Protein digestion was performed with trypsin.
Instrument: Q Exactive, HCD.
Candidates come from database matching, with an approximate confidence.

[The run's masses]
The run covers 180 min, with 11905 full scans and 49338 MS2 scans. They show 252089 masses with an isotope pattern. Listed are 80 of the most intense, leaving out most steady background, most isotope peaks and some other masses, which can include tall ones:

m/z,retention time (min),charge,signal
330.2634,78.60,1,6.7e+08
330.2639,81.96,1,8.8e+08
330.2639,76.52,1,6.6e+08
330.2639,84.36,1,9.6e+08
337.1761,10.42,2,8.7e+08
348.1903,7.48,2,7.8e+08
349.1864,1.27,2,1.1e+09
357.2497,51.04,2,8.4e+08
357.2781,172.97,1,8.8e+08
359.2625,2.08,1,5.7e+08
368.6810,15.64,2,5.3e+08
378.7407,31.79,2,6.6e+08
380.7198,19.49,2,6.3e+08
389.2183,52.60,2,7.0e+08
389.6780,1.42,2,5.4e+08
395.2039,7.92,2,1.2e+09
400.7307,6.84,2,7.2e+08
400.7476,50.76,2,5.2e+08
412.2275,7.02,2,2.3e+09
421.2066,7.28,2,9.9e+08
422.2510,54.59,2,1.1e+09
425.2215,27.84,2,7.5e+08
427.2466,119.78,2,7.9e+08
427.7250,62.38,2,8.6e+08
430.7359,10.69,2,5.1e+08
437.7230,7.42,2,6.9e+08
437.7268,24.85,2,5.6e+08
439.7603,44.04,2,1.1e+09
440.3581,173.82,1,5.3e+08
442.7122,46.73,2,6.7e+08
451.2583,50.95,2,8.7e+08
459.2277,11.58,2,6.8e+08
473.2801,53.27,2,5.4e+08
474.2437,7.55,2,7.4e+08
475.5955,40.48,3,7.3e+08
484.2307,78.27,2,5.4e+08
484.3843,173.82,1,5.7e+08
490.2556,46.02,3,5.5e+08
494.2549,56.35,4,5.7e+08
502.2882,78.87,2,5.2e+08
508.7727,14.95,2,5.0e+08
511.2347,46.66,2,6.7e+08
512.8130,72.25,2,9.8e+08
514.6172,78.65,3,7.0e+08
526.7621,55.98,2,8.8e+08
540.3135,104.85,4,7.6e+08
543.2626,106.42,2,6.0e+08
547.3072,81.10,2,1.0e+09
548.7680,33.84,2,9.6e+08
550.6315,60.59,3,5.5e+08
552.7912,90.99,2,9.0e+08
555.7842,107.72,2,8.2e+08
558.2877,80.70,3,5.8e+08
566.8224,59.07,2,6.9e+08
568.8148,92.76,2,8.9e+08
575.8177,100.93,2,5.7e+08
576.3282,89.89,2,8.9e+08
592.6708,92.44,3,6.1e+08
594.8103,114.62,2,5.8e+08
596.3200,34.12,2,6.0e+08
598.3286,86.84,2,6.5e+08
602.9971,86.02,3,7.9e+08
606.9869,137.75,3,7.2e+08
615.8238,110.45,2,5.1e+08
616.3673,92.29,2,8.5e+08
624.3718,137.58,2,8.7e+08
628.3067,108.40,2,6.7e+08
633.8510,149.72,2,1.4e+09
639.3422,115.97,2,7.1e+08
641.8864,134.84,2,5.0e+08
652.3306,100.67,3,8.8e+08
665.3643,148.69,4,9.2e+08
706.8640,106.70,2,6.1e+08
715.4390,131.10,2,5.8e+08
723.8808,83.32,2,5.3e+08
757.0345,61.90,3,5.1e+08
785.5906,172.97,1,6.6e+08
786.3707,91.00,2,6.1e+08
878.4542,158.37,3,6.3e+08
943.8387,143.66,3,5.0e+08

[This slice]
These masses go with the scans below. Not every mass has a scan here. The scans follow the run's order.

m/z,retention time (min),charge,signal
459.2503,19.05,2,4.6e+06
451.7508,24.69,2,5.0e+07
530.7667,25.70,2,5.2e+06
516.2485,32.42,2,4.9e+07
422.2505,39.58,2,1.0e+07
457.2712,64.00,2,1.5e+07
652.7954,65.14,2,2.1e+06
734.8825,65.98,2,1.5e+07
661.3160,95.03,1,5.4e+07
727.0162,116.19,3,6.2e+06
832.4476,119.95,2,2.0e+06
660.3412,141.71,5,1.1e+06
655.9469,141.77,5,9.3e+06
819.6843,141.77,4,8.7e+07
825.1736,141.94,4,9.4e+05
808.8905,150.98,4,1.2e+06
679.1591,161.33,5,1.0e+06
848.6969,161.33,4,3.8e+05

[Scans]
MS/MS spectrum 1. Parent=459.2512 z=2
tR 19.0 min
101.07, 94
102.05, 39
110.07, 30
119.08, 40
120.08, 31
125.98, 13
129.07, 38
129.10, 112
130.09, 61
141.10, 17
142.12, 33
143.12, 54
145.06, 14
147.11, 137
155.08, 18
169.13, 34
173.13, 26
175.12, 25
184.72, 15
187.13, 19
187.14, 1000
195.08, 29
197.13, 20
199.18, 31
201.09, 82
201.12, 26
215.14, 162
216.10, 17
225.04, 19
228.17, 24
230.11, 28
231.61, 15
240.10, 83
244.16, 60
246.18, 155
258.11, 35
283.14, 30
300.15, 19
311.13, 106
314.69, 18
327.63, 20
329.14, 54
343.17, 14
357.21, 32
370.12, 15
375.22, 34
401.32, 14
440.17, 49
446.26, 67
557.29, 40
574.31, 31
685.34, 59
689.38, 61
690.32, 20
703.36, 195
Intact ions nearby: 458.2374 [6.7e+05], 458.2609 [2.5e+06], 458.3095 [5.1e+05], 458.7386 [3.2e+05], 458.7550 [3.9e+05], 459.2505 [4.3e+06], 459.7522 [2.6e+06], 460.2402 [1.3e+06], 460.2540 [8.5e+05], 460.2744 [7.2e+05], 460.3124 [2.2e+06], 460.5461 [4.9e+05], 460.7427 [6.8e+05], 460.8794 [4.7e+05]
Best candidate: TLEQAEVK (prob. 0.99)
Peak identities:
imm(Q): 101.07
imm(E): 102.05
y1-H2O: 129.10
y1-NH3: 130.09
y1: 147.11
a2: 187.14
b2-H2O: 197.13
int AE: 201.09
b2: 215.14
y2-H2O: 228.17
int EQ-CO: 230.11
int EQ-H2O: 240.10
y2: 246.18
int EQ: 258.11
int AEV: 300.15
int EQA-H2O: 311.13
int EQA: 329.14
y3-H2O: 357.21
y3: 375.22
y4: 446.26
y5-NH3: 557.29
y5: 574.31
y6-H2O: 685.34
y6: 703.36

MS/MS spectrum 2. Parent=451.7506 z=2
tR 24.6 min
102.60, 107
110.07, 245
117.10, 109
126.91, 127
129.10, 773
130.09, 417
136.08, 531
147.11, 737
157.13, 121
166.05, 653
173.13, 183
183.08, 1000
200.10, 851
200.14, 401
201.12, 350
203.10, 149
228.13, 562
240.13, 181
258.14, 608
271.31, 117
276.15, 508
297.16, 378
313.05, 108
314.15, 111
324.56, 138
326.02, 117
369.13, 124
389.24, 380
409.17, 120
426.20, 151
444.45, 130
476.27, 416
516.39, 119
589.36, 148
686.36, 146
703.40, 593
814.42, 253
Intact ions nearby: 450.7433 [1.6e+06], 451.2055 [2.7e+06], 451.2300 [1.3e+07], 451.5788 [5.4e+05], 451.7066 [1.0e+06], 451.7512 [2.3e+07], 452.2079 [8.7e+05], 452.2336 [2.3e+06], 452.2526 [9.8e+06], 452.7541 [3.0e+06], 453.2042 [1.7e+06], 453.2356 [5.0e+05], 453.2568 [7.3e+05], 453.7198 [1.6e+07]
Best candidate: AQNLSLEK (prob. 0.99)
Peak identities:
y1-H2O: 129.10
y1-NH3: 130.09
y1: 147.11
int LS-CO: 173.13
b2-NH3: 183.08
b2: 200.10
int NL-CO: 200.14
int LS: 201.12
int NL: 228.13
y2-H2O: 258.14
y2: 276.15
b3: 314.15
y3: 389.24
y4: 476.27
y5: 589.36
y6-NH3: 686.36
y6: 703.40
y7-NH3: 814.42

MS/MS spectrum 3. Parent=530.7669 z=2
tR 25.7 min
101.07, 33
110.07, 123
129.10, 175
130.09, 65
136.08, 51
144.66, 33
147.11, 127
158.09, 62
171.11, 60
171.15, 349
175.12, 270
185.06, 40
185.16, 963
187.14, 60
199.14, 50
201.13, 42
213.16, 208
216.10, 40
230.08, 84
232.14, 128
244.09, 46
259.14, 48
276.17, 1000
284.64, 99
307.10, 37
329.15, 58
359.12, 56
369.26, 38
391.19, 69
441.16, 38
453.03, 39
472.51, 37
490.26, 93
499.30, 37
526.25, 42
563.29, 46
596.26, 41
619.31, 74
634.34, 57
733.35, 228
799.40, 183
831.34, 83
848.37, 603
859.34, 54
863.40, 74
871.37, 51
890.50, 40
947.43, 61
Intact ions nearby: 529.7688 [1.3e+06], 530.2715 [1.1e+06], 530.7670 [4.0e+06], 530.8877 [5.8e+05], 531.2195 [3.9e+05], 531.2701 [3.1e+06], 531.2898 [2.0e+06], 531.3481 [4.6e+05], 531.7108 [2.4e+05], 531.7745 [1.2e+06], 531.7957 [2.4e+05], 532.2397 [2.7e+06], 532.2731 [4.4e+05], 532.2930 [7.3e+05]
Best candidate: LVDNEVDTR (prob. 0.99)
Peak identities:
y1-NH3: 158.09
y1: 175.12
a2: 185.16
b2: 213.16
int NE-CO: 216.10
int DN: 230.08
int NE: 244.09
y2-NH3: 259.14
y2: 276.17
int VDN: 329.15
int DNE: 359.12
y3: 391.19
y4: 490.26
y5: 619.31
y6: 733.35
y7-NH3: 831.34
y7: 848.37

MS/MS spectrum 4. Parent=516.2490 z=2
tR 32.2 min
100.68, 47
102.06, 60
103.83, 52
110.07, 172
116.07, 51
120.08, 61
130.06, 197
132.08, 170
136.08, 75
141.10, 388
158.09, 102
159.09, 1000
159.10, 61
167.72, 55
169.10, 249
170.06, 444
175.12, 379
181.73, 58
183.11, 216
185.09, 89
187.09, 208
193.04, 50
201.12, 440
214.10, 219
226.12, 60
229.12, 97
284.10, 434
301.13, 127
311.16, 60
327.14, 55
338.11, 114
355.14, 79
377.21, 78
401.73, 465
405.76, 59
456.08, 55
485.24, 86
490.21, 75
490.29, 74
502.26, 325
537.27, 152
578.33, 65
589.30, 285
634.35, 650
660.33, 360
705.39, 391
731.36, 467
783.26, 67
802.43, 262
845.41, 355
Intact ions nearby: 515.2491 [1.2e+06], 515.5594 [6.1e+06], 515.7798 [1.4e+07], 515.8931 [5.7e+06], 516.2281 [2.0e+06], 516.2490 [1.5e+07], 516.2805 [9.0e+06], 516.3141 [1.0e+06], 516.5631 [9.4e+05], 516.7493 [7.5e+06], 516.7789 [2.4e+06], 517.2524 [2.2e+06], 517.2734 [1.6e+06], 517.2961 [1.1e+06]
Best candidate: WNAASPTER (prob. 0.99)
Peak identities:
imm(E): 102.06
y1-NH3: 158.09
imm(W): 159.09
y1: 175.12
b2-NH3: 284.10
b2: 301.13
b3-NH3: 355.14
y4-NH3: 485.24
y4: 502.26
y5: 589.30
y6: 660.33
y7: 731.36
y8: 845.41
Probably co-isolated: EVPAGSLTTR (2+, m/z 515.78): b2 229.12, y3 377.21, y4 490.29, y6 634.35, y7 705.39

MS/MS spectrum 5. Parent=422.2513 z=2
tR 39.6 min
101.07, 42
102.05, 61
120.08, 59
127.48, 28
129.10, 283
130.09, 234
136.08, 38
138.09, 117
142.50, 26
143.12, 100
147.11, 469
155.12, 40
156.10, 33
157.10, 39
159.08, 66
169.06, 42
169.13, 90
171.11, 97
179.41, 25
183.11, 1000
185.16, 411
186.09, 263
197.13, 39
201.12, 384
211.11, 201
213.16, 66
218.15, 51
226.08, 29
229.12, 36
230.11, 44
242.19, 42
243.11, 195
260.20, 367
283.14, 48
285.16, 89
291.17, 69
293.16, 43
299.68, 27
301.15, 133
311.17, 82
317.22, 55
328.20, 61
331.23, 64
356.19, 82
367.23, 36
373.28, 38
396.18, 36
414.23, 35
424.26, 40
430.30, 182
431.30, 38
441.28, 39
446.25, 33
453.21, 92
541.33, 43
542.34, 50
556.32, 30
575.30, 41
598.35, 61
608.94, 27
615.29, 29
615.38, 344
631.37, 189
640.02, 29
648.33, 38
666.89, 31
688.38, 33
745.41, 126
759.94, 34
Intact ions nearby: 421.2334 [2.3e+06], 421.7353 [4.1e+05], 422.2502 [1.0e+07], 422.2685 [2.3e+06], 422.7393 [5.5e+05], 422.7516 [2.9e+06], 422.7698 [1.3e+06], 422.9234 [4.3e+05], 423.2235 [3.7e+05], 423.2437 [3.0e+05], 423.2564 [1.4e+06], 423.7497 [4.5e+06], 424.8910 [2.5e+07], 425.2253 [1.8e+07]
Best candidate: not identified

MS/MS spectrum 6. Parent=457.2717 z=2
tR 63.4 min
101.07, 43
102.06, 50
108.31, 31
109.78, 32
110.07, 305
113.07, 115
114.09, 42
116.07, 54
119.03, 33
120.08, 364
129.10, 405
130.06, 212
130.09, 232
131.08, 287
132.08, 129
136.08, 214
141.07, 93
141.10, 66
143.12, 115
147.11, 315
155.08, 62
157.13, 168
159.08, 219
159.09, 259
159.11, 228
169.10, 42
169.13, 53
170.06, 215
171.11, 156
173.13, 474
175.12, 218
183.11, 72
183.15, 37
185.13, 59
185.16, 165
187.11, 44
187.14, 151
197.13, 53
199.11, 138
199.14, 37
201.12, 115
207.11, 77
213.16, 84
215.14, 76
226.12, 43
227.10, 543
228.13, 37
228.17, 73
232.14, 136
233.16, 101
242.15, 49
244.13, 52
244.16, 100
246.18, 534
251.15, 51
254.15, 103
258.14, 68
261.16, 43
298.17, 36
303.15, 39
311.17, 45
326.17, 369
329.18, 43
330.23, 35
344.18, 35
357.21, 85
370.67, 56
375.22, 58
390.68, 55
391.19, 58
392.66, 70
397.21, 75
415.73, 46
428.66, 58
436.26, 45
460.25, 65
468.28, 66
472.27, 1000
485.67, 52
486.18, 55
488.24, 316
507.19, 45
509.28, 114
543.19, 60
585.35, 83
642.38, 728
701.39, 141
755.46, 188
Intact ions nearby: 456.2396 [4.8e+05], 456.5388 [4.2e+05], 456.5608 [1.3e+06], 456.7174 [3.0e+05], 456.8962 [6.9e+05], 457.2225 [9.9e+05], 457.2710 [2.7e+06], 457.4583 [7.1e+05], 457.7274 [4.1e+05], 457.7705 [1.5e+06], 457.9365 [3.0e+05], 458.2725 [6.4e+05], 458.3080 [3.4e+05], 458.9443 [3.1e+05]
Best candidate: ASIGLPEVK (prob. 0.99)
Peak identities:
imm(E): 102.06
y1-H2O: 129.10
y1-NH3: 130.09
a2: 131.08
b2-H2O: 141.07
y1: 147.11
b2: 159.08
y2-H2O: 228.17
a3: 244.16
y2: 246.18
b3-H2O: 254.15
int SIG: 258.14
b4-H2O: 311.17
int PEV: 326.17
b4: 329.18
y3-H2O: 357.21
y3: 375.22
int GLPE: 397.21
y4: 472.27
y5: 585.35
y6: 642.38
y7: 755.46

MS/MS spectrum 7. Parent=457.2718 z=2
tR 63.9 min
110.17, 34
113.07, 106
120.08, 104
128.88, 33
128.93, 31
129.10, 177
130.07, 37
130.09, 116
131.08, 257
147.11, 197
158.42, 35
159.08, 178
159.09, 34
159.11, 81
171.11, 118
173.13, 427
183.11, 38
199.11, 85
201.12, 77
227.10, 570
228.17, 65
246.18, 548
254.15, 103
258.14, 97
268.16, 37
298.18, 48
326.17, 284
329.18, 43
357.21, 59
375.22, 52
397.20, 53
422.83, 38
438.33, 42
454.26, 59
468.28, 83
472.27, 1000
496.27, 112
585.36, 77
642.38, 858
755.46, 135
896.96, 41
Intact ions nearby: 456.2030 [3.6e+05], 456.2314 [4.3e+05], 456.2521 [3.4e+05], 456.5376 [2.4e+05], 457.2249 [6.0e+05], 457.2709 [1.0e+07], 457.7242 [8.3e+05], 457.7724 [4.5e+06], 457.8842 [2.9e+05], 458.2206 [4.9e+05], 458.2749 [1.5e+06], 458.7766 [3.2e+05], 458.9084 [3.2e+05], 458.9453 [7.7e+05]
Same precursor as scan 6. Recurring here: that scan's b4, y1, y2, y3, y4, y5, y6 and y7.
Best candidate: ASIGLPEVK (prob. 0.99)
Peak identities:
y1-H2O: 129.10
y1-NH3: 130.09
a2: 131.08
y1: 147.11
b2: 159.08
int IG: 171.11
int SI-CO: 173.13
int SI-H2O: 183.11
int PE-CO: 199.11
int SI: 201.12
int PE: 227.10
y2-H2O: 228.17
y2: 246.18
b3-H2O: 254.15
int SIG: 258.14
int GLP: 268.16
int PEV: 326.17
b4: 329.18
y3-H2O: 357.21
y3: 375.22
int GLPE: 397.20
y4-H2O: 454.26
y4: 472.27
y5: 585.36
y6: 642.38
y7: 755.46

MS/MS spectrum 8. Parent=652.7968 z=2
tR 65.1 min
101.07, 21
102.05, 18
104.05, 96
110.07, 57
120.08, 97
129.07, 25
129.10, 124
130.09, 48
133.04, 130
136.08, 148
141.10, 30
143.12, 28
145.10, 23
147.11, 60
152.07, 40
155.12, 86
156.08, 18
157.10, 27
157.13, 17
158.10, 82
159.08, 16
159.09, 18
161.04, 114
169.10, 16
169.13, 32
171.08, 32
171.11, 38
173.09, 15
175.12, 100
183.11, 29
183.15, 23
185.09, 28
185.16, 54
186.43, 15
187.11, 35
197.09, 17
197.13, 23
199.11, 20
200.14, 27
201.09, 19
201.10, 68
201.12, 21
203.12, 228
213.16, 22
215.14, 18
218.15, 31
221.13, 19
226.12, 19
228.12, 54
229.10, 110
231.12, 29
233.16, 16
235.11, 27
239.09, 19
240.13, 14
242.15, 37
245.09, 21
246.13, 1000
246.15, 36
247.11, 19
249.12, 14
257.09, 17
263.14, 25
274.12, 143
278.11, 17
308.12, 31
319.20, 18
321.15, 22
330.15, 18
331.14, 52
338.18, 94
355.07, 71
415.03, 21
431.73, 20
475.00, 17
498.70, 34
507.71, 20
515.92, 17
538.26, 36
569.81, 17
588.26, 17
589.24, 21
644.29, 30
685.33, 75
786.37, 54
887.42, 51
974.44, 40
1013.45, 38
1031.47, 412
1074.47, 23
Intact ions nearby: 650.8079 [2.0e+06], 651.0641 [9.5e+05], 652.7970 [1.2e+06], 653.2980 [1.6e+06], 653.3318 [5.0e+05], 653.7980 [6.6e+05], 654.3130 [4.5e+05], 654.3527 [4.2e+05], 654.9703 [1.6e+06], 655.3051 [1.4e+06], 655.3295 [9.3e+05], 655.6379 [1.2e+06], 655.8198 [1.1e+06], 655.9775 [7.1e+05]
Best candidate: C[Carbamidomethyl]IGSTTFAEYR (prob. 0.99)
Peak identities:
imm(E): 102.05
imm(F): 120.08
a1: 133.04
imm(Y): 136.08
int IG-CO: 143.12
int IG: 171.11
int AE-CO: 173.09
y1: 175.12
int AE: 201.09
a2: 246.13
b2: 274.12
y2-NH3: 321.15
b3: 331.14
y2: 338.18
y4: 538.26
parent-NH3++: 644.29
y5: 685.33
y6: 786.37
y7: 887.42
y8: 974.44
y9-H2O: 1013.45
y9: 1031.47

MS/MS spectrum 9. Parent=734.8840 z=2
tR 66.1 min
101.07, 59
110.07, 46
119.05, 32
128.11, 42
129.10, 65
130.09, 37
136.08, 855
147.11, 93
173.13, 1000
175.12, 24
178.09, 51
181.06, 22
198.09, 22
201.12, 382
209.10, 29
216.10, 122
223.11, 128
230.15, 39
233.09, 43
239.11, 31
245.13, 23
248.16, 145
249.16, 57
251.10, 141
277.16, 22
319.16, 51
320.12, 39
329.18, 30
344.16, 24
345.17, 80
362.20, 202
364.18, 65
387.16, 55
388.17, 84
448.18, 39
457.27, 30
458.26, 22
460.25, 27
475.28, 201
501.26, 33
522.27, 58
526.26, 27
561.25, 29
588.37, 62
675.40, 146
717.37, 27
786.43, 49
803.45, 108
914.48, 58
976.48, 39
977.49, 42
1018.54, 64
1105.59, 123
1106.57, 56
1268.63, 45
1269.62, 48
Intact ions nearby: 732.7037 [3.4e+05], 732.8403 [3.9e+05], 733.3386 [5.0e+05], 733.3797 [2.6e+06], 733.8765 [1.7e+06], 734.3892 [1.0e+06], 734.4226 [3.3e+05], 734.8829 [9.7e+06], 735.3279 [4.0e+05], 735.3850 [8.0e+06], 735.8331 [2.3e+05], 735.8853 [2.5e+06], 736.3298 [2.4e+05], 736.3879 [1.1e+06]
Best candidate: SIYSSQQSILNTK (prob. 0.99)
Peak identities:
imm(Q): 101.07
y1-H2O: 129.10
y1-NH3: 130.09
imm(Y): 136.08
y1: 147.11
a2: 173.13
int SQ-H2O: 198.09
b2: 201.12
int SQ: 216.10
int YS-CO: 223.11
y2-H2O: 230.15
int YS-H2O: 233.09
y2: 248.16
int IY-CO: 249.16
int YS: 251.10
int IY: 277.16
int QSI: 329.18
int SQQ: 344.16
y3-NH3: 345.17
y3: 362.20
b3: 364.18
y4-NH3: 458.26
y4: 475.28
y9-NH3++: 501.26
y5: 588.37
y6: 675.40
y7-NH3: 786.43
y7: 803.45
y8-NH3: 914.48
b9-H2O: 976.48
b9-H2O 13C: 977.49
y9: 1018.54
y10: 1105.59
y11: 1268.63
y11 13C: 1269.62

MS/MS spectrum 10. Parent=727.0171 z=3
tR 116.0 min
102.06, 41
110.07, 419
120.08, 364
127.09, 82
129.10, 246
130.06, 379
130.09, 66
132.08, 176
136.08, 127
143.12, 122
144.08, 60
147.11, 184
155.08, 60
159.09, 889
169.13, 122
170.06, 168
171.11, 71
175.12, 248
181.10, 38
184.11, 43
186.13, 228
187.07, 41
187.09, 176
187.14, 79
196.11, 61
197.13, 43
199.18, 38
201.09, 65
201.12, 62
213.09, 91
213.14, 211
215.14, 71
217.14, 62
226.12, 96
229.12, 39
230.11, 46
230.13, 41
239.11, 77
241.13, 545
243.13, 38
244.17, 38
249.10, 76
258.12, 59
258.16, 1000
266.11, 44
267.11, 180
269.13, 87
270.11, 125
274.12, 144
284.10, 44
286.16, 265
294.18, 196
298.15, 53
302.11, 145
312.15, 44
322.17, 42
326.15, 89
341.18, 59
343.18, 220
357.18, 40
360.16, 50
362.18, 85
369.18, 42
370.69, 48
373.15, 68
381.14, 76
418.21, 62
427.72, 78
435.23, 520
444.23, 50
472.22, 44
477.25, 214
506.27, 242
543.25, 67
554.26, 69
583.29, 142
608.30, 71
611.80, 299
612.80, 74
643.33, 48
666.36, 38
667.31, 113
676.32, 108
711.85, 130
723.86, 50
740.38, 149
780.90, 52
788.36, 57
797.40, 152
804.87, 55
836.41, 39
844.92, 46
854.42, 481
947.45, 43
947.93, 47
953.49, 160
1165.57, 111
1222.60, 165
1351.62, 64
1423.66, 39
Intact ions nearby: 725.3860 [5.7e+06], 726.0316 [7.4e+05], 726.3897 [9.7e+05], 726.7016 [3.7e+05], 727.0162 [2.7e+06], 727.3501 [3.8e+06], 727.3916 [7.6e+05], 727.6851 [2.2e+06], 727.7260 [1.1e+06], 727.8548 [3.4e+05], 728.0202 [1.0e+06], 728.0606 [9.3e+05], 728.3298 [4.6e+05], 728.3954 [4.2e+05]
Best candidate: WVGLDWAEGPDVGGPHAPYR (prob. 0.99)
Peak identities:
imm(E): 102.06
imm(H): 110.07
int GP-CO: 127.09
imm(Y): 136.08
int GL-CO: 143.12
int GP: 155.08
imm(W): 159.09
int GL: 171.11
y1: 175.12
int EG: 187.07
int AE: 201.09
int LD-CO: 201.12
int PD: 213.09
int LD: 229.12
int WA: 258.12
a2: 258.16
int GPD: 270.11
int DW-CO: 274.12
b2: 286.16
int DW: 302.11
int PDV: 312.15
y5++: 322.17
b3: 343.18
y6-NH3++: 362.18
int GPDV: 369.18
y6++: 370.69
int DWA: 373.15
y3-NH3: 418.21
y8++: 427.72
y3: 435.23
int GLDW: 472.22
y9++: 477.25
y4: 506.27
y11++: 583.29
y12++: 611.80
y5: 643.33
y13-H2O++: 667.31
y13++: 676.32
y14++: 711.85
y6: 740.38
y7: 797.40
y15++: 804.87
y8: 854.42
y18++: 947.45
y9: 953.49
y11: 1165.57
y12: 1222.60
y13: 1351.62

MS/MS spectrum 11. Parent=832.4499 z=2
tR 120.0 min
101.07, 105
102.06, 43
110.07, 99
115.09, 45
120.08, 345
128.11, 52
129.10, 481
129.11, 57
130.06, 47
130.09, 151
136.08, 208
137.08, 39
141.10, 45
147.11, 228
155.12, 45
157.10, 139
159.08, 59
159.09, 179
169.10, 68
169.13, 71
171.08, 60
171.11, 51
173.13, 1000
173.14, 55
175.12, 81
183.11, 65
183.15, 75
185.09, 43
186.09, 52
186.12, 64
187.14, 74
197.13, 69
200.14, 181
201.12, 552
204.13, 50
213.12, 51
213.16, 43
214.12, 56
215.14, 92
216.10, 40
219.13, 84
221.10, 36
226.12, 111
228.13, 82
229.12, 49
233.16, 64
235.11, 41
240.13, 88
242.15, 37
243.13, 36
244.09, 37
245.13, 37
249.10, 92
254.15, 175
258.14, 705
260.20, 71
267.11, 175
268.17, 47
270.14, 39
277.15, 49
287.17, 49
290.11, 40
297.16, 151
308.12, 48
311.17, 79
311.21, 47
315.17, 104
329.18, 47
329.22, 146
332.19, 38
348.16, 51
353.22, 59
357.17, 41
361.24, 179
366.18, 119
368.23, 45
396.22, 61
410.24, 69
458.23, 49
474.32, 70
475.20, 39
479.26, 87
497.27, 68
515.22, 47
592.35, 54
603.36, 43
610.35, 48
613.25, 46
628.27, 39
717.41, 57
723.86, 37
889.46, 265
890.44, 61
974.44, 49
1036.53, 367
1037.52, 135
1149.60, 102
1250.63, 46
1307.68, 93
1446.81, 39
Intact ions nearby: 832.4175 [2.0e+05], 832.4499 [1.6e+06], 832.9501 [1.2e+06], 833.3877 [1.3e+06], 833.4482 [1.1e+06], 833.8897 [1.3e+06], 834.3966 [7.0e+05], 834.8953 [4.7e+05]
Best candidate: TVGVGTIFGDNEITLK (prob. 0.99)
Peak identities:
imm(E): 102.06
imm(F): 120.08
y1-H2O: 129.10
y1-NH3: 130.09
y1: 147.11
int VG: 157.10
int GT: 159.08
a2: 173.13
b2-H2O: 183.11
int TI-CO: 187.14
int TI-H2O: 197.13
b2: 201.12
int GVG: 214.12
int TI: 215.14
int NE-CO: 216.10
b3-H2O: 240.13
int EI: 243.13
int NE: 244.09
b3: 258.14
y2: 260.20
int GVGT: 315.17
int NEI: 357.17
y3: 361.24
b5-H2O: 396.22
y4: 474.32
b6-H2O: 497.27
y5: 603.36
b7-H2O: 610.35
y6: 717.41
y8: 889.46
y9: 1036.53
y10: 1149.60
y12: 1307.68

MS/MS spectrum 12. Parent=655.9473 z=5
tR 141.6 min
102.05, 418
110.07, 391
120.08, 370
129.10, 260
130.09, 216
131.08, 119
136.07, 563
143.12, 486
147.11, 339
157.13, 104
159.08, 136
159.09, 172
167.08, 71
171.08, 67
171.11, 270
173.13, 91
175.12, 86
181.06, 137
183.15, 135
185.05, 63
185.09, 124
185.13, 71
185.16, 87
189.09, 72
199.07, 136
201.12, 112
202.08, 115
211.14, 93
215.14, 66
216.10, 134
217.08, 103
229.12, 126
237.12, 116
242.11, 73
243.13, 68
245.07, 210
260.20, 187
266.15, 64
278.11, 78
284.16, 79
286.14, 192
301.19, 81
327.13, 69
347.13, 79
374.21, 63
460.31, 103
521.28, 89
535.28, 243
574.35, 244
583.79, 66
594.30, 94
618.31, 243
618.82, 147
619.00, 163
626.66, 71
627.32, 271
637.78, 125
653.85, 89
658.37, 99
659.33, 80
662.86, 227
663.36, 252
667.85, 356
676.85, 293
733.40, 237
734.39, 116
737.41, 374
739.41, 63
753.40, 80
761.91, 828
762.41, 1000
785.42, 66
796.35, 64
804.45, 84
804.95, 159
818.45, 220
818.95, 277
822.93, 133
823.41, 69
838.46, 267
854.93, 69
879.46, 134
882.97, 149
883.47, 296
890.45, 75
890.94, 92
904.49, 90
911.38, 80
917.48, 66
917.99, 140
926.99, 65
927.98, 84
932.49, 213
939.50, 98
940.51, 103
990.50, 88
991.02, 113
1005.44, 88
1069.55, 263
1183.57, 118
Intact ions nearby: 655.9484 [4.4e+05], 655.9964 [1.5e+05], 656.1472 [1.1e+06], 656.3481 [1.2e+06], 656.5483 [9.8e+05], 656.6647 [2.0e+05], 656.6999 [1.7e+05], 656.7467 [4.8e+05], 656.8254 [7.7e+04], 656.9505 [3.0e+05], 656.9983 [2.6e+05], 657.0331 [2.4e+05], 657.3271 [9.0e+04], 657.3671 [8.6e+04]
Best candidate: FRAPEALFHPSVLGLESAGIDETTYNSILK (prob. 0.99)
Peak identities:
imm(E): 102.05
imm(H): 110.07
imm(F): 120.08
y1-H2O: 129.10
y1-NH3: 130.09
int SA-CO: 131.08
imm(Y): 136.07
int LG-CO: 143.12
y1: 147.11
int AL-CO: 157.13
int SA: 159.08
int PS-H2O: 167.08
int LG: 171.11
int SI-CO: 173.13
int PS: 185.09
int AL: 185.13
int ES-CO: 189.09
int ES-H2O: 199.07
int SI: 201.12
int NS: 202.08
int LE-CO: 215.14
int SAG: 216.10
int ES: 217.08
int ID: 229.12
int LE: 243.13
int DE: 245.07
y2: 260.20
int PSV-H2O: 266.15
int YN: 278.11
int PSV: 284.16
int GID: 286.14
y4: 460.31
b9++: 535.28
y5: 574.35
b11-H2O++: 618.31
b11++: 627.32
b12-H2O++: 667.85
b12++: 676.85
b13++: 733.40
y6: 737.41
b14-NH3++: 753.40
b14++: 761.91
b14++ 13C: 762.41
b7: 785.42
b15++: 818.45
b15++ 13C: 818.95
y7: 838.46
b16++: 882.97
b16++ 13C: 883.47
b17-H2O++: 917.48
b17-H2O++ 13C: 917.99
b8: 932.49
y8: 939.50
y8 13C: 940.51
b9: 1069.55
y10: 1183.57

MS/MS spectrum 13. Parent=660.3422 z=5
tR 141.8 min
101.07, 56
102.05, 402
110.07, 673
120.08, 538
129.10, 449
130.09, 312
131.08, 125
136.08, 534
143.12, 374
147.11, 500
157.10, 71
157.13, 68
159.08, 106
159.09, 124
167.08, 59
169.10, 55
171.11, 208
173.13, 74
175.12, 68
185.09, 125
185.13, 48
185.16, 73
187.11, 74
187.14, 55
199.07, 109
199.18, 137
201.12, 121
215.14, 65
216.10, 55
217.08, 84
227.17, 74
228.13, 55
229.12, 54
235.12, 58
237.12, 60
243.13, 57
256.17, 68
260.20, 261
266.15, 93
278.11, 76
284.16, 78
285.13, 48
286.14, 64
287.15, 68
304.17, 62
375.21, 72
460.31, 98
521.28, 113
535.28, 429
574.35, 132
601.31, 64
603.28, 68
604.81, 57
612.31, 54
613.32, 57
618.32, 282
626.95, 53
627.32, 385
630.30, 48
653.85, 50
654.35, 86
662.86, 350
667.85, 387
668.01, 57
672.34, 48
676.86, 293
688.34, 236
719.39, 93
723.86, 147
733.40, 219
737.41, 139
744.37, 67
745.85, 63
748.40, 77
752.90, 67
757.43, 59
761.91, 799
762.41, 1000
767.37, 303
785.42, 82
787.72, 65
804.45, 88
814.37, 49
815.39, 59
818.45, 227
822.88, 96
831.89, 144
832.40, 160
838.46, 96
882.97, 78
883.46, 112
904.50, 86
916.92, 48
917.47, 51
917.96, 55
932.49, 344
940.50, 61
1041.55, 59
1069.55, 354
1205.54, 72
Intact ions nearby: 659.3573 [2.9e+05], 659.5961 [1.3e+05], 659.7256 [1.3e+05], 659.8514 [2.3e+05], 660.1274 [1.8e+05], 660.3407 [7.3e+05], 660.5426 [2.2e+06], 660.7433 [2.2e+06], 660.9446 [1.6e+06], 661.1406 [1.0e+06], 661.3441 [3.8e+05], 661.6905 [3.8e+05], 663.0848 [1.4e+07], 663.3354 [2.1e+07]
Against scan 12, this peptide measures about 21.97 Da heavier. Shared peaks include that scan's b15++, b16++, y1, y2, y4, y5, y6 and y7. Shifted by that mass: scan 12's y10 to 1205.54.
Best candidate: FRAPEALFHPSVLGLESAGIDETTYNSILK and a sodium ion in place of a proton (+21.982 Da), position not fixed by the fragments (prob. 0.90)
Peak identities:
imm(E): 102.05
imm(H): 110.07
imm(F): 120.08
y1-H2O: 129.10
y1-NH3: 130.09
int SA-CO: 131.08
imm(Y): 136.08
int LG-CO: 143.12
y1: 147.11
int PS-CO: 157.10
int AL-CO: 157.13
int SA: 159.08
int PS-H2O: 167.08
int AP: 169.10
int LG: 171.11
int SI-CO: 173.13
int PS: 185.09
int AL: 185.13
int SV: 187.11
y3++: 187.14
int ES-H2O: 199.07
int IL-CO: 199.18
int SI: 201.12
int LE-CO: 215.14
int SAG: 216.10
int ES: 217.08
int IL: 227.17
int HP: 235.12
int LE: 243.13
y2: 260.20
int PSV-H2O: 266.15
int YN: 278.11
int PSV: 284.16
int FH: 285.13
b2-NH3: 287.15
b2: 304.17
b3: 375.21
y4: 460.31
b9++: 535.28
y5: 574.35
b5: 601.31
y10++: 603.28
b11-H2O++: 618.32
b11++: 627.32
b12-H2O++: 667.85
b6: 672.34
b12++: 676.86
y12++: 688.34
y13++: 723.86
b13++: 733.40
y6: 737.41
b14-H2O++: 752.90
a7: 757.43
b14++: 761.91
b14++ 13C: 762.41
y14++: 767.37
b7: 785.42
b15++: 818.45
y15-H2O++: 822.88
y15++: 831.89
y15++ 13C: 832.40
y7: 838.46
b16++: 882.97
a8: 904.50
b8: 932.49
b9: 1069.55
y10: 1205.54

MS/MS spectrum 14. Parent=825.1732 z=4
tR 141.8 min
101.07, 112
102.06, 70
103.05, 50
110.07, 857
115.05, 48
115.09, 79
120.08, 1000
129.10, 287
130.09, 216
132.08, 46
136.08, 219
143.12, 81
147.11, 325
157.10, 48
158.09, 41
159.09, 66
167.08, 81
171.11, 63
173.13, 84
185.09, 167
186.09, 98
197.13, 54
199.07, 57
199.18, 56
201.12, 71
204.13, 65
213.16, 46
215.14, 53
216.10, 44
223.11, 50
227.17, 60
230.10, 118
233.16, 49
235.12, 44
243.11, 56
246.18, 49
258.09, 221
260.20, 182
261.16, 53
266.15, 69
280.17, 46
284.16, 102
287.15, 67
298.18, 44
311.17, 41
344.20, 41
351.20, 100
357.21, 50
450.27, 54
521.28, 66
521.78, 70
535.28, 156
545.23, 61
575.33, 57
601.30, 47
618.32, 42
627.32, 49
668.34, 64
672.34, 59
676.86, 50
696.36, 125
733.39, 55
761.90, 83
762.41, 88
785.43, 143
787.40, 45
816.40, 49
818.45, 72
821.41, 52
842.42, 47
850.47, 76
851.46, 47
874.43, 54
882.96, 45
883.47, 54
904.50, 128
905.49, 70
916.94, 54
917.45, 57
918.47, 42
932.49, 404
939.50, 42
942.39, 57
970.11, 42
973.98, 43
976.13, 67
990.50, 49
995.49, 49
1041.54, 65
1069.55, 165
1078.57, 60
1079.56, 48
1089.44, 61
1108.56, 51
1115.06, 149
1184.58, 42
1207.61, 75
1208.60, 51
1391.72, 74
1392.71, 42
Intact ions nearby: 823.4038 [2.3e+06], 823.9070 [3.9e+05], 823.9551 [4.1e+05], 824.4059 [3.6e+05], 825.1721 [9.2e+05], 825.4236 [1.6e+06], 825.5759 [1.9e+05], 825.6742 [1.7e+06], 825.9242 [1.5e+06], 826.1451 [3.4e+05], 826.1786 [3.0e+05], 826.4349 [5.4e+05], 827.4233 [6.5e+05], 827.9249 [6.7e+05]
Best candidate: FRAPEALFHPSVLGLESAGIDETTYNSILK + a sodium ion in place of a proton (+21.982 Da) (site open) (prob. 0.40) or other (prob. 0.60)
Peak identities:
imm(E): 102.06
imm(H): 110.07
imm(F): 120.08
y1-H2O: 129.10
y1-NH3: 130.09
imm(Y): 136.08
int LG-CO: 143.12
y1: 147.11
int PS-CO: 157.10
int PS-H2O: 167.08
int LG: 171.11
int SI-CO: 173.13
int PS: 185.09
int IL-CO: 199.18
int SI: 201.12
int VL: 213.16
int SAG: 216.10
int IL: 227.17
int LF-CO: 233.16
int HP: 235.12
y2: 260.20
int LF: 261.16
b2-NH3: 287.15
int SVLG: 357.21
b9++: 535.28
b5: 601.30
b11-H2O++: 618.32
b11++: 627.32
b12-NH3++: 668.34
b6: 672.34
b12++: 676.86
b13++: 733.39
b14++: 761.90
b14++ 13C: 762.41
b7: 785.43
b15++: 818.45
b16++: 882.96
b16++ 13C: 883.47
a8: 904.50
y17++: 916.94
b8: 932.49
y8: 939.50
b19++: 990.50
b9: 1069.55
y21++: 1115.06

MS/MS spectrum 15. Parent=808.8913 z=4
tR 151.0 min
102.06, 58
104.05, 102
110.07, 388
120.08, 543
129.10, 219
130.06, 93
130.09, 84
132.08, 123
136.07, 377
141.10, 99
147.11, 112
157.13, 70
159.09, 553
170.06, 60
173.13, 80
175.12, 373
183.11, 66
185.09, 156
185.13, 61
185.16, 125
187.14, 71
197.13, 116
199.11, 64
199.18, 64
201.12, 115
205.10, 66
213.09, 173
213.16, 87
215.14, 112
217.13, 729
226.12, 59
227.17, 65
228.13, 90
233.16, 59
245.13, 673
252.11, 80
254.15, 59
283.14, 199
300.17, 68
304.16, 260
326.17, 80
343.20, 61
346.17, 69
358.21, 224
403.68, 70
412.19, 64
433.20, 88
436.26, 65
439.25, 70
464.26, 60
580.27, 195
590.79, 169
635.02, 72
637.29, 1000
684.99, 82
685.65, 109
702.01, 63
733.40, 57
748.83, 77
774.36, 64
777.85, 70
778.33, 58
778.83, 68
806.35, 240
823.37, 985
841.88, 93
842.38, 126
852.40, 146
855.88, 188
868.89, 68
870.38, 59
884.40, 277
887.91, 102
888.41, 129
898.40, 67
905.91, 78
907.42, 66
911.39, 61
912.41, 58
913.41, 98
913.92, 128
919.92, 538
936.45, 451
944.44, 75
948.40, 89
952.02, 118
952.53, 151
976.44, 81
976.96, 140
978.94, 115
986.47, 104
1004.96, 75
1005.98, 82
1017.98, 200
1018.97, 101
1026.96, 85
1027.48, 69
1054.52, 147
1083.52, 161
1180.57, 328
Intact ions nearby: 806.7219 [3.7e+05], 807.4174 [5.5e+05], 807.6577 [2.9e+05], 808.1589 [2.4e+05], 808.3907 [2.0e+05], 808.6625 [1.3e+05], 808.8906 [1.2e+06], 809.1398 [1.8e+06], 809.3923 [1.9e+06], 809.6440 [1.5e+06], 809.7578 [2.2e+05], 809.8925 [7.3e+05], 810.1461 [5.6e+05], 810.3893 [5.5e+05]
Best candidate: VLNHC[Carbamidomethyl]MSILSHAMDVGALTPFLWGFEER as its M+2 isotope (prob. 0.85) or other (prob. 0.15)
Peak identities:
imm(E): 102.06
imm(M): 104.05
imm(H): 110.07
imm(F): 120.08
imm(W): 159.09
y1: 175.12
a2: 185.16
b2: 213.16
int VGA: 228.13
y2: 304.16
int GALT: 343.20
int TPF: 346.17
int PFL: 358.21
y6-NH3++: 403.68
y6++: 412.19
y3: 433.20
a4: 436.26
b4: 464.26
y4: 580.27
y9++: 590.79
y5: 637.29
y6-NH3: 806.35
y6: 823.37
y7: 936.45
y8: 1083.52
y9: 1180.57

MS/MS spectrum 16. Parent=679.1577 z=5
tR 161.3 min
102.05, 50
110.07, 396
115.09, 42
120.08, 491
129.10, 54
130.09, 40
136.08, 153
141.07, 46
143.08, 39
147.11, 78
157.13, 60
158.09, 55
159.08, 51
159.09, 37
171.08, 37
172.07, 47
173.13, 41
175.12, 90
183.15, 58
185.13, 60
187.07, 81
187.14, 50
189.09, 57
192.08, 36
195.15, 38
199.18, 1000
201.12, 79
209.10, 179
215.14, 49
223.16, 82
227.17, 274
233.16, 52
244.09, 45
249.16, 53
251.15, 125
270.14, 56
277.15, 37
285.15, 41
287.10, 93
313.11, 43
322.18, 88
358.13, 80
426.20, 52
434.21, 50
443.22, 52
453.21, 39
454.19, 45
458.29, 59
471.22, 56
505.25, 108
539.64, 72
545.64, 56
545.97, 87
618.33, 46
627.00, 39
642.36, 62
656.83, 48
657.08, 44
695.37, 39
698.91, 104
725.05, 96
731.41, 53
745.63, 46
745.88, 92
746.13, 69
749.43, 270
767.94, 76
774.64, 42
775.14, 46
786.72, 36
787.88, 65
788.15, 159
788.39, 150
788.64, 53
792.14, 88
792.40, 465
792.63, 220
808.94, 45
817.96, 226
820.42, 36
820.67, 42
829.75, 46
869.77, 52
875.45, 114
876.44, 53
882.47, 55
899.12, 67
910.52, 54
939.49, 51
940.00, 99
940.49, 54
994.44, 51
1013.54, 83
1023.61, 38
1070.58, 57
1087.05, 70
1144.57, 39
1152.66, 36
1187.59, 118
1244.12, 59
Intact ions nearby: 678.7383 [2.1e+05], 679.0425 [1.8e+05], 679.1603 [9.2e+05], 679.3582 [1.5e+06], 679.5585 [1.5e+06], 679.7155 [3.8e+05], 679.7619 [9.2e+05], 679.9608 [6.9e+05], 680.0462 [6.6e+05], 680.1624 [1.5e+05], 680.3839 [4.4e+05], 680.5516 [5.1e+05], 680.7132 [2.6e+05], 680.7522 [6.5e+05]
Best candidate: IIADGNIAHLSDFFNEHTLGRPIELIAMAGR (prob. 0.99)
Peak identities:
imm(E): 102.05
imm(H): 110.07
imm(F): 120.08
int IA-CO: 157.13
y1-NH3: 158.09
int AD-CO: 159.08
int GN: 172.07
int LS-CO: 173.13
y1: 175.12
int IA: 185.13
int AD: 187.07
int TL-CO: 187.14
a2: 199.18
int LS: 201.12
y4-NH3++: 209.10
int TL: 215.14
b2: 227.17
int NE: 244.09
int HL: 251.15
int GNI: 285.15
int DGN: 287.10
int IAH: 322.18
int ADGN: 358.13
y4: 434.21
int HLSD: 453.21
y5: 505.25
y15+++: 545.64
y15+++ 13C: 545.97
y6: 618.33
y12++: 642.36
y13++: 698.91
y7: 731.41
y14++: 749.43
y15-H2O++: 808.94
y15++: 817.96
y22+++: 829.75
y23+++: 875.45
y16++: 882.47
y24+++: 899.12
y17++: 939.49
y10: 1070.58
y21++: 1187.59
y22++: 1244.12

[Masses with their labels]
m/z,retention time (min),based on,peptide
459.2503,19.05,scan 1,TLEQAEVK
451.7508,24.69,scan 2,AQNLSLEK
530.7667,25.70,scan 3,LVDNEVDTR
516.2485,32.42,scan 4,WNAASPTER
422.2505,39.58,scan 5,unlabelled
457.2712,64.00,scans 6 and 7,ASIGLPEVK
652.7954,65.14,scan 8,C[Carbamidomethyl]IGSTTFAEYR
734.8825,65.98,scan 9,SIYSSQQSILNTK
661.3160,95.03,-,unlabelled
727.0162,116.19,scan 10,WVGLDWAEGPDVGGPHAPYR
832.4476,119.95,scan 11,TVGVGTIFGDNEITLK
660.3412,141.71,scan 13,FRAPEALFHPSVLGLESAGIDETTYNSILK with a sodium ion in place of a proton (+21.982 Da) (unlocalised)
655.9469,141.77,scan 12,FRAPEALFHPSVLGLESAGIDETTYNSILK
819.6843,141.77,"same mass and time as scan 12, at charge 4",FRAPEALFHPSVLGLESAGIDETTYNSILK
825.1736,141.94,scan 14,FRAPEALFHPSVLGLESAGIDETTYNSILK with a sodium ion in place of a proton (+21.982 Da); the site is not settled (only a guess)
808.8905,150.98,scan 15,VLNHC[Carbamidomethyl]MSILSHAMDVGALTPFLWGFEER as its M+2 isotope
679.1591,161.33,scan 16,IIADGNIAHLSDFFNEHTLGRPIELIAMAGR
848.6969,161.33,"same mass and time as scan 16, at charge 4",IIADGNIAHLSDFFNEHTLGRPIELIAMAGR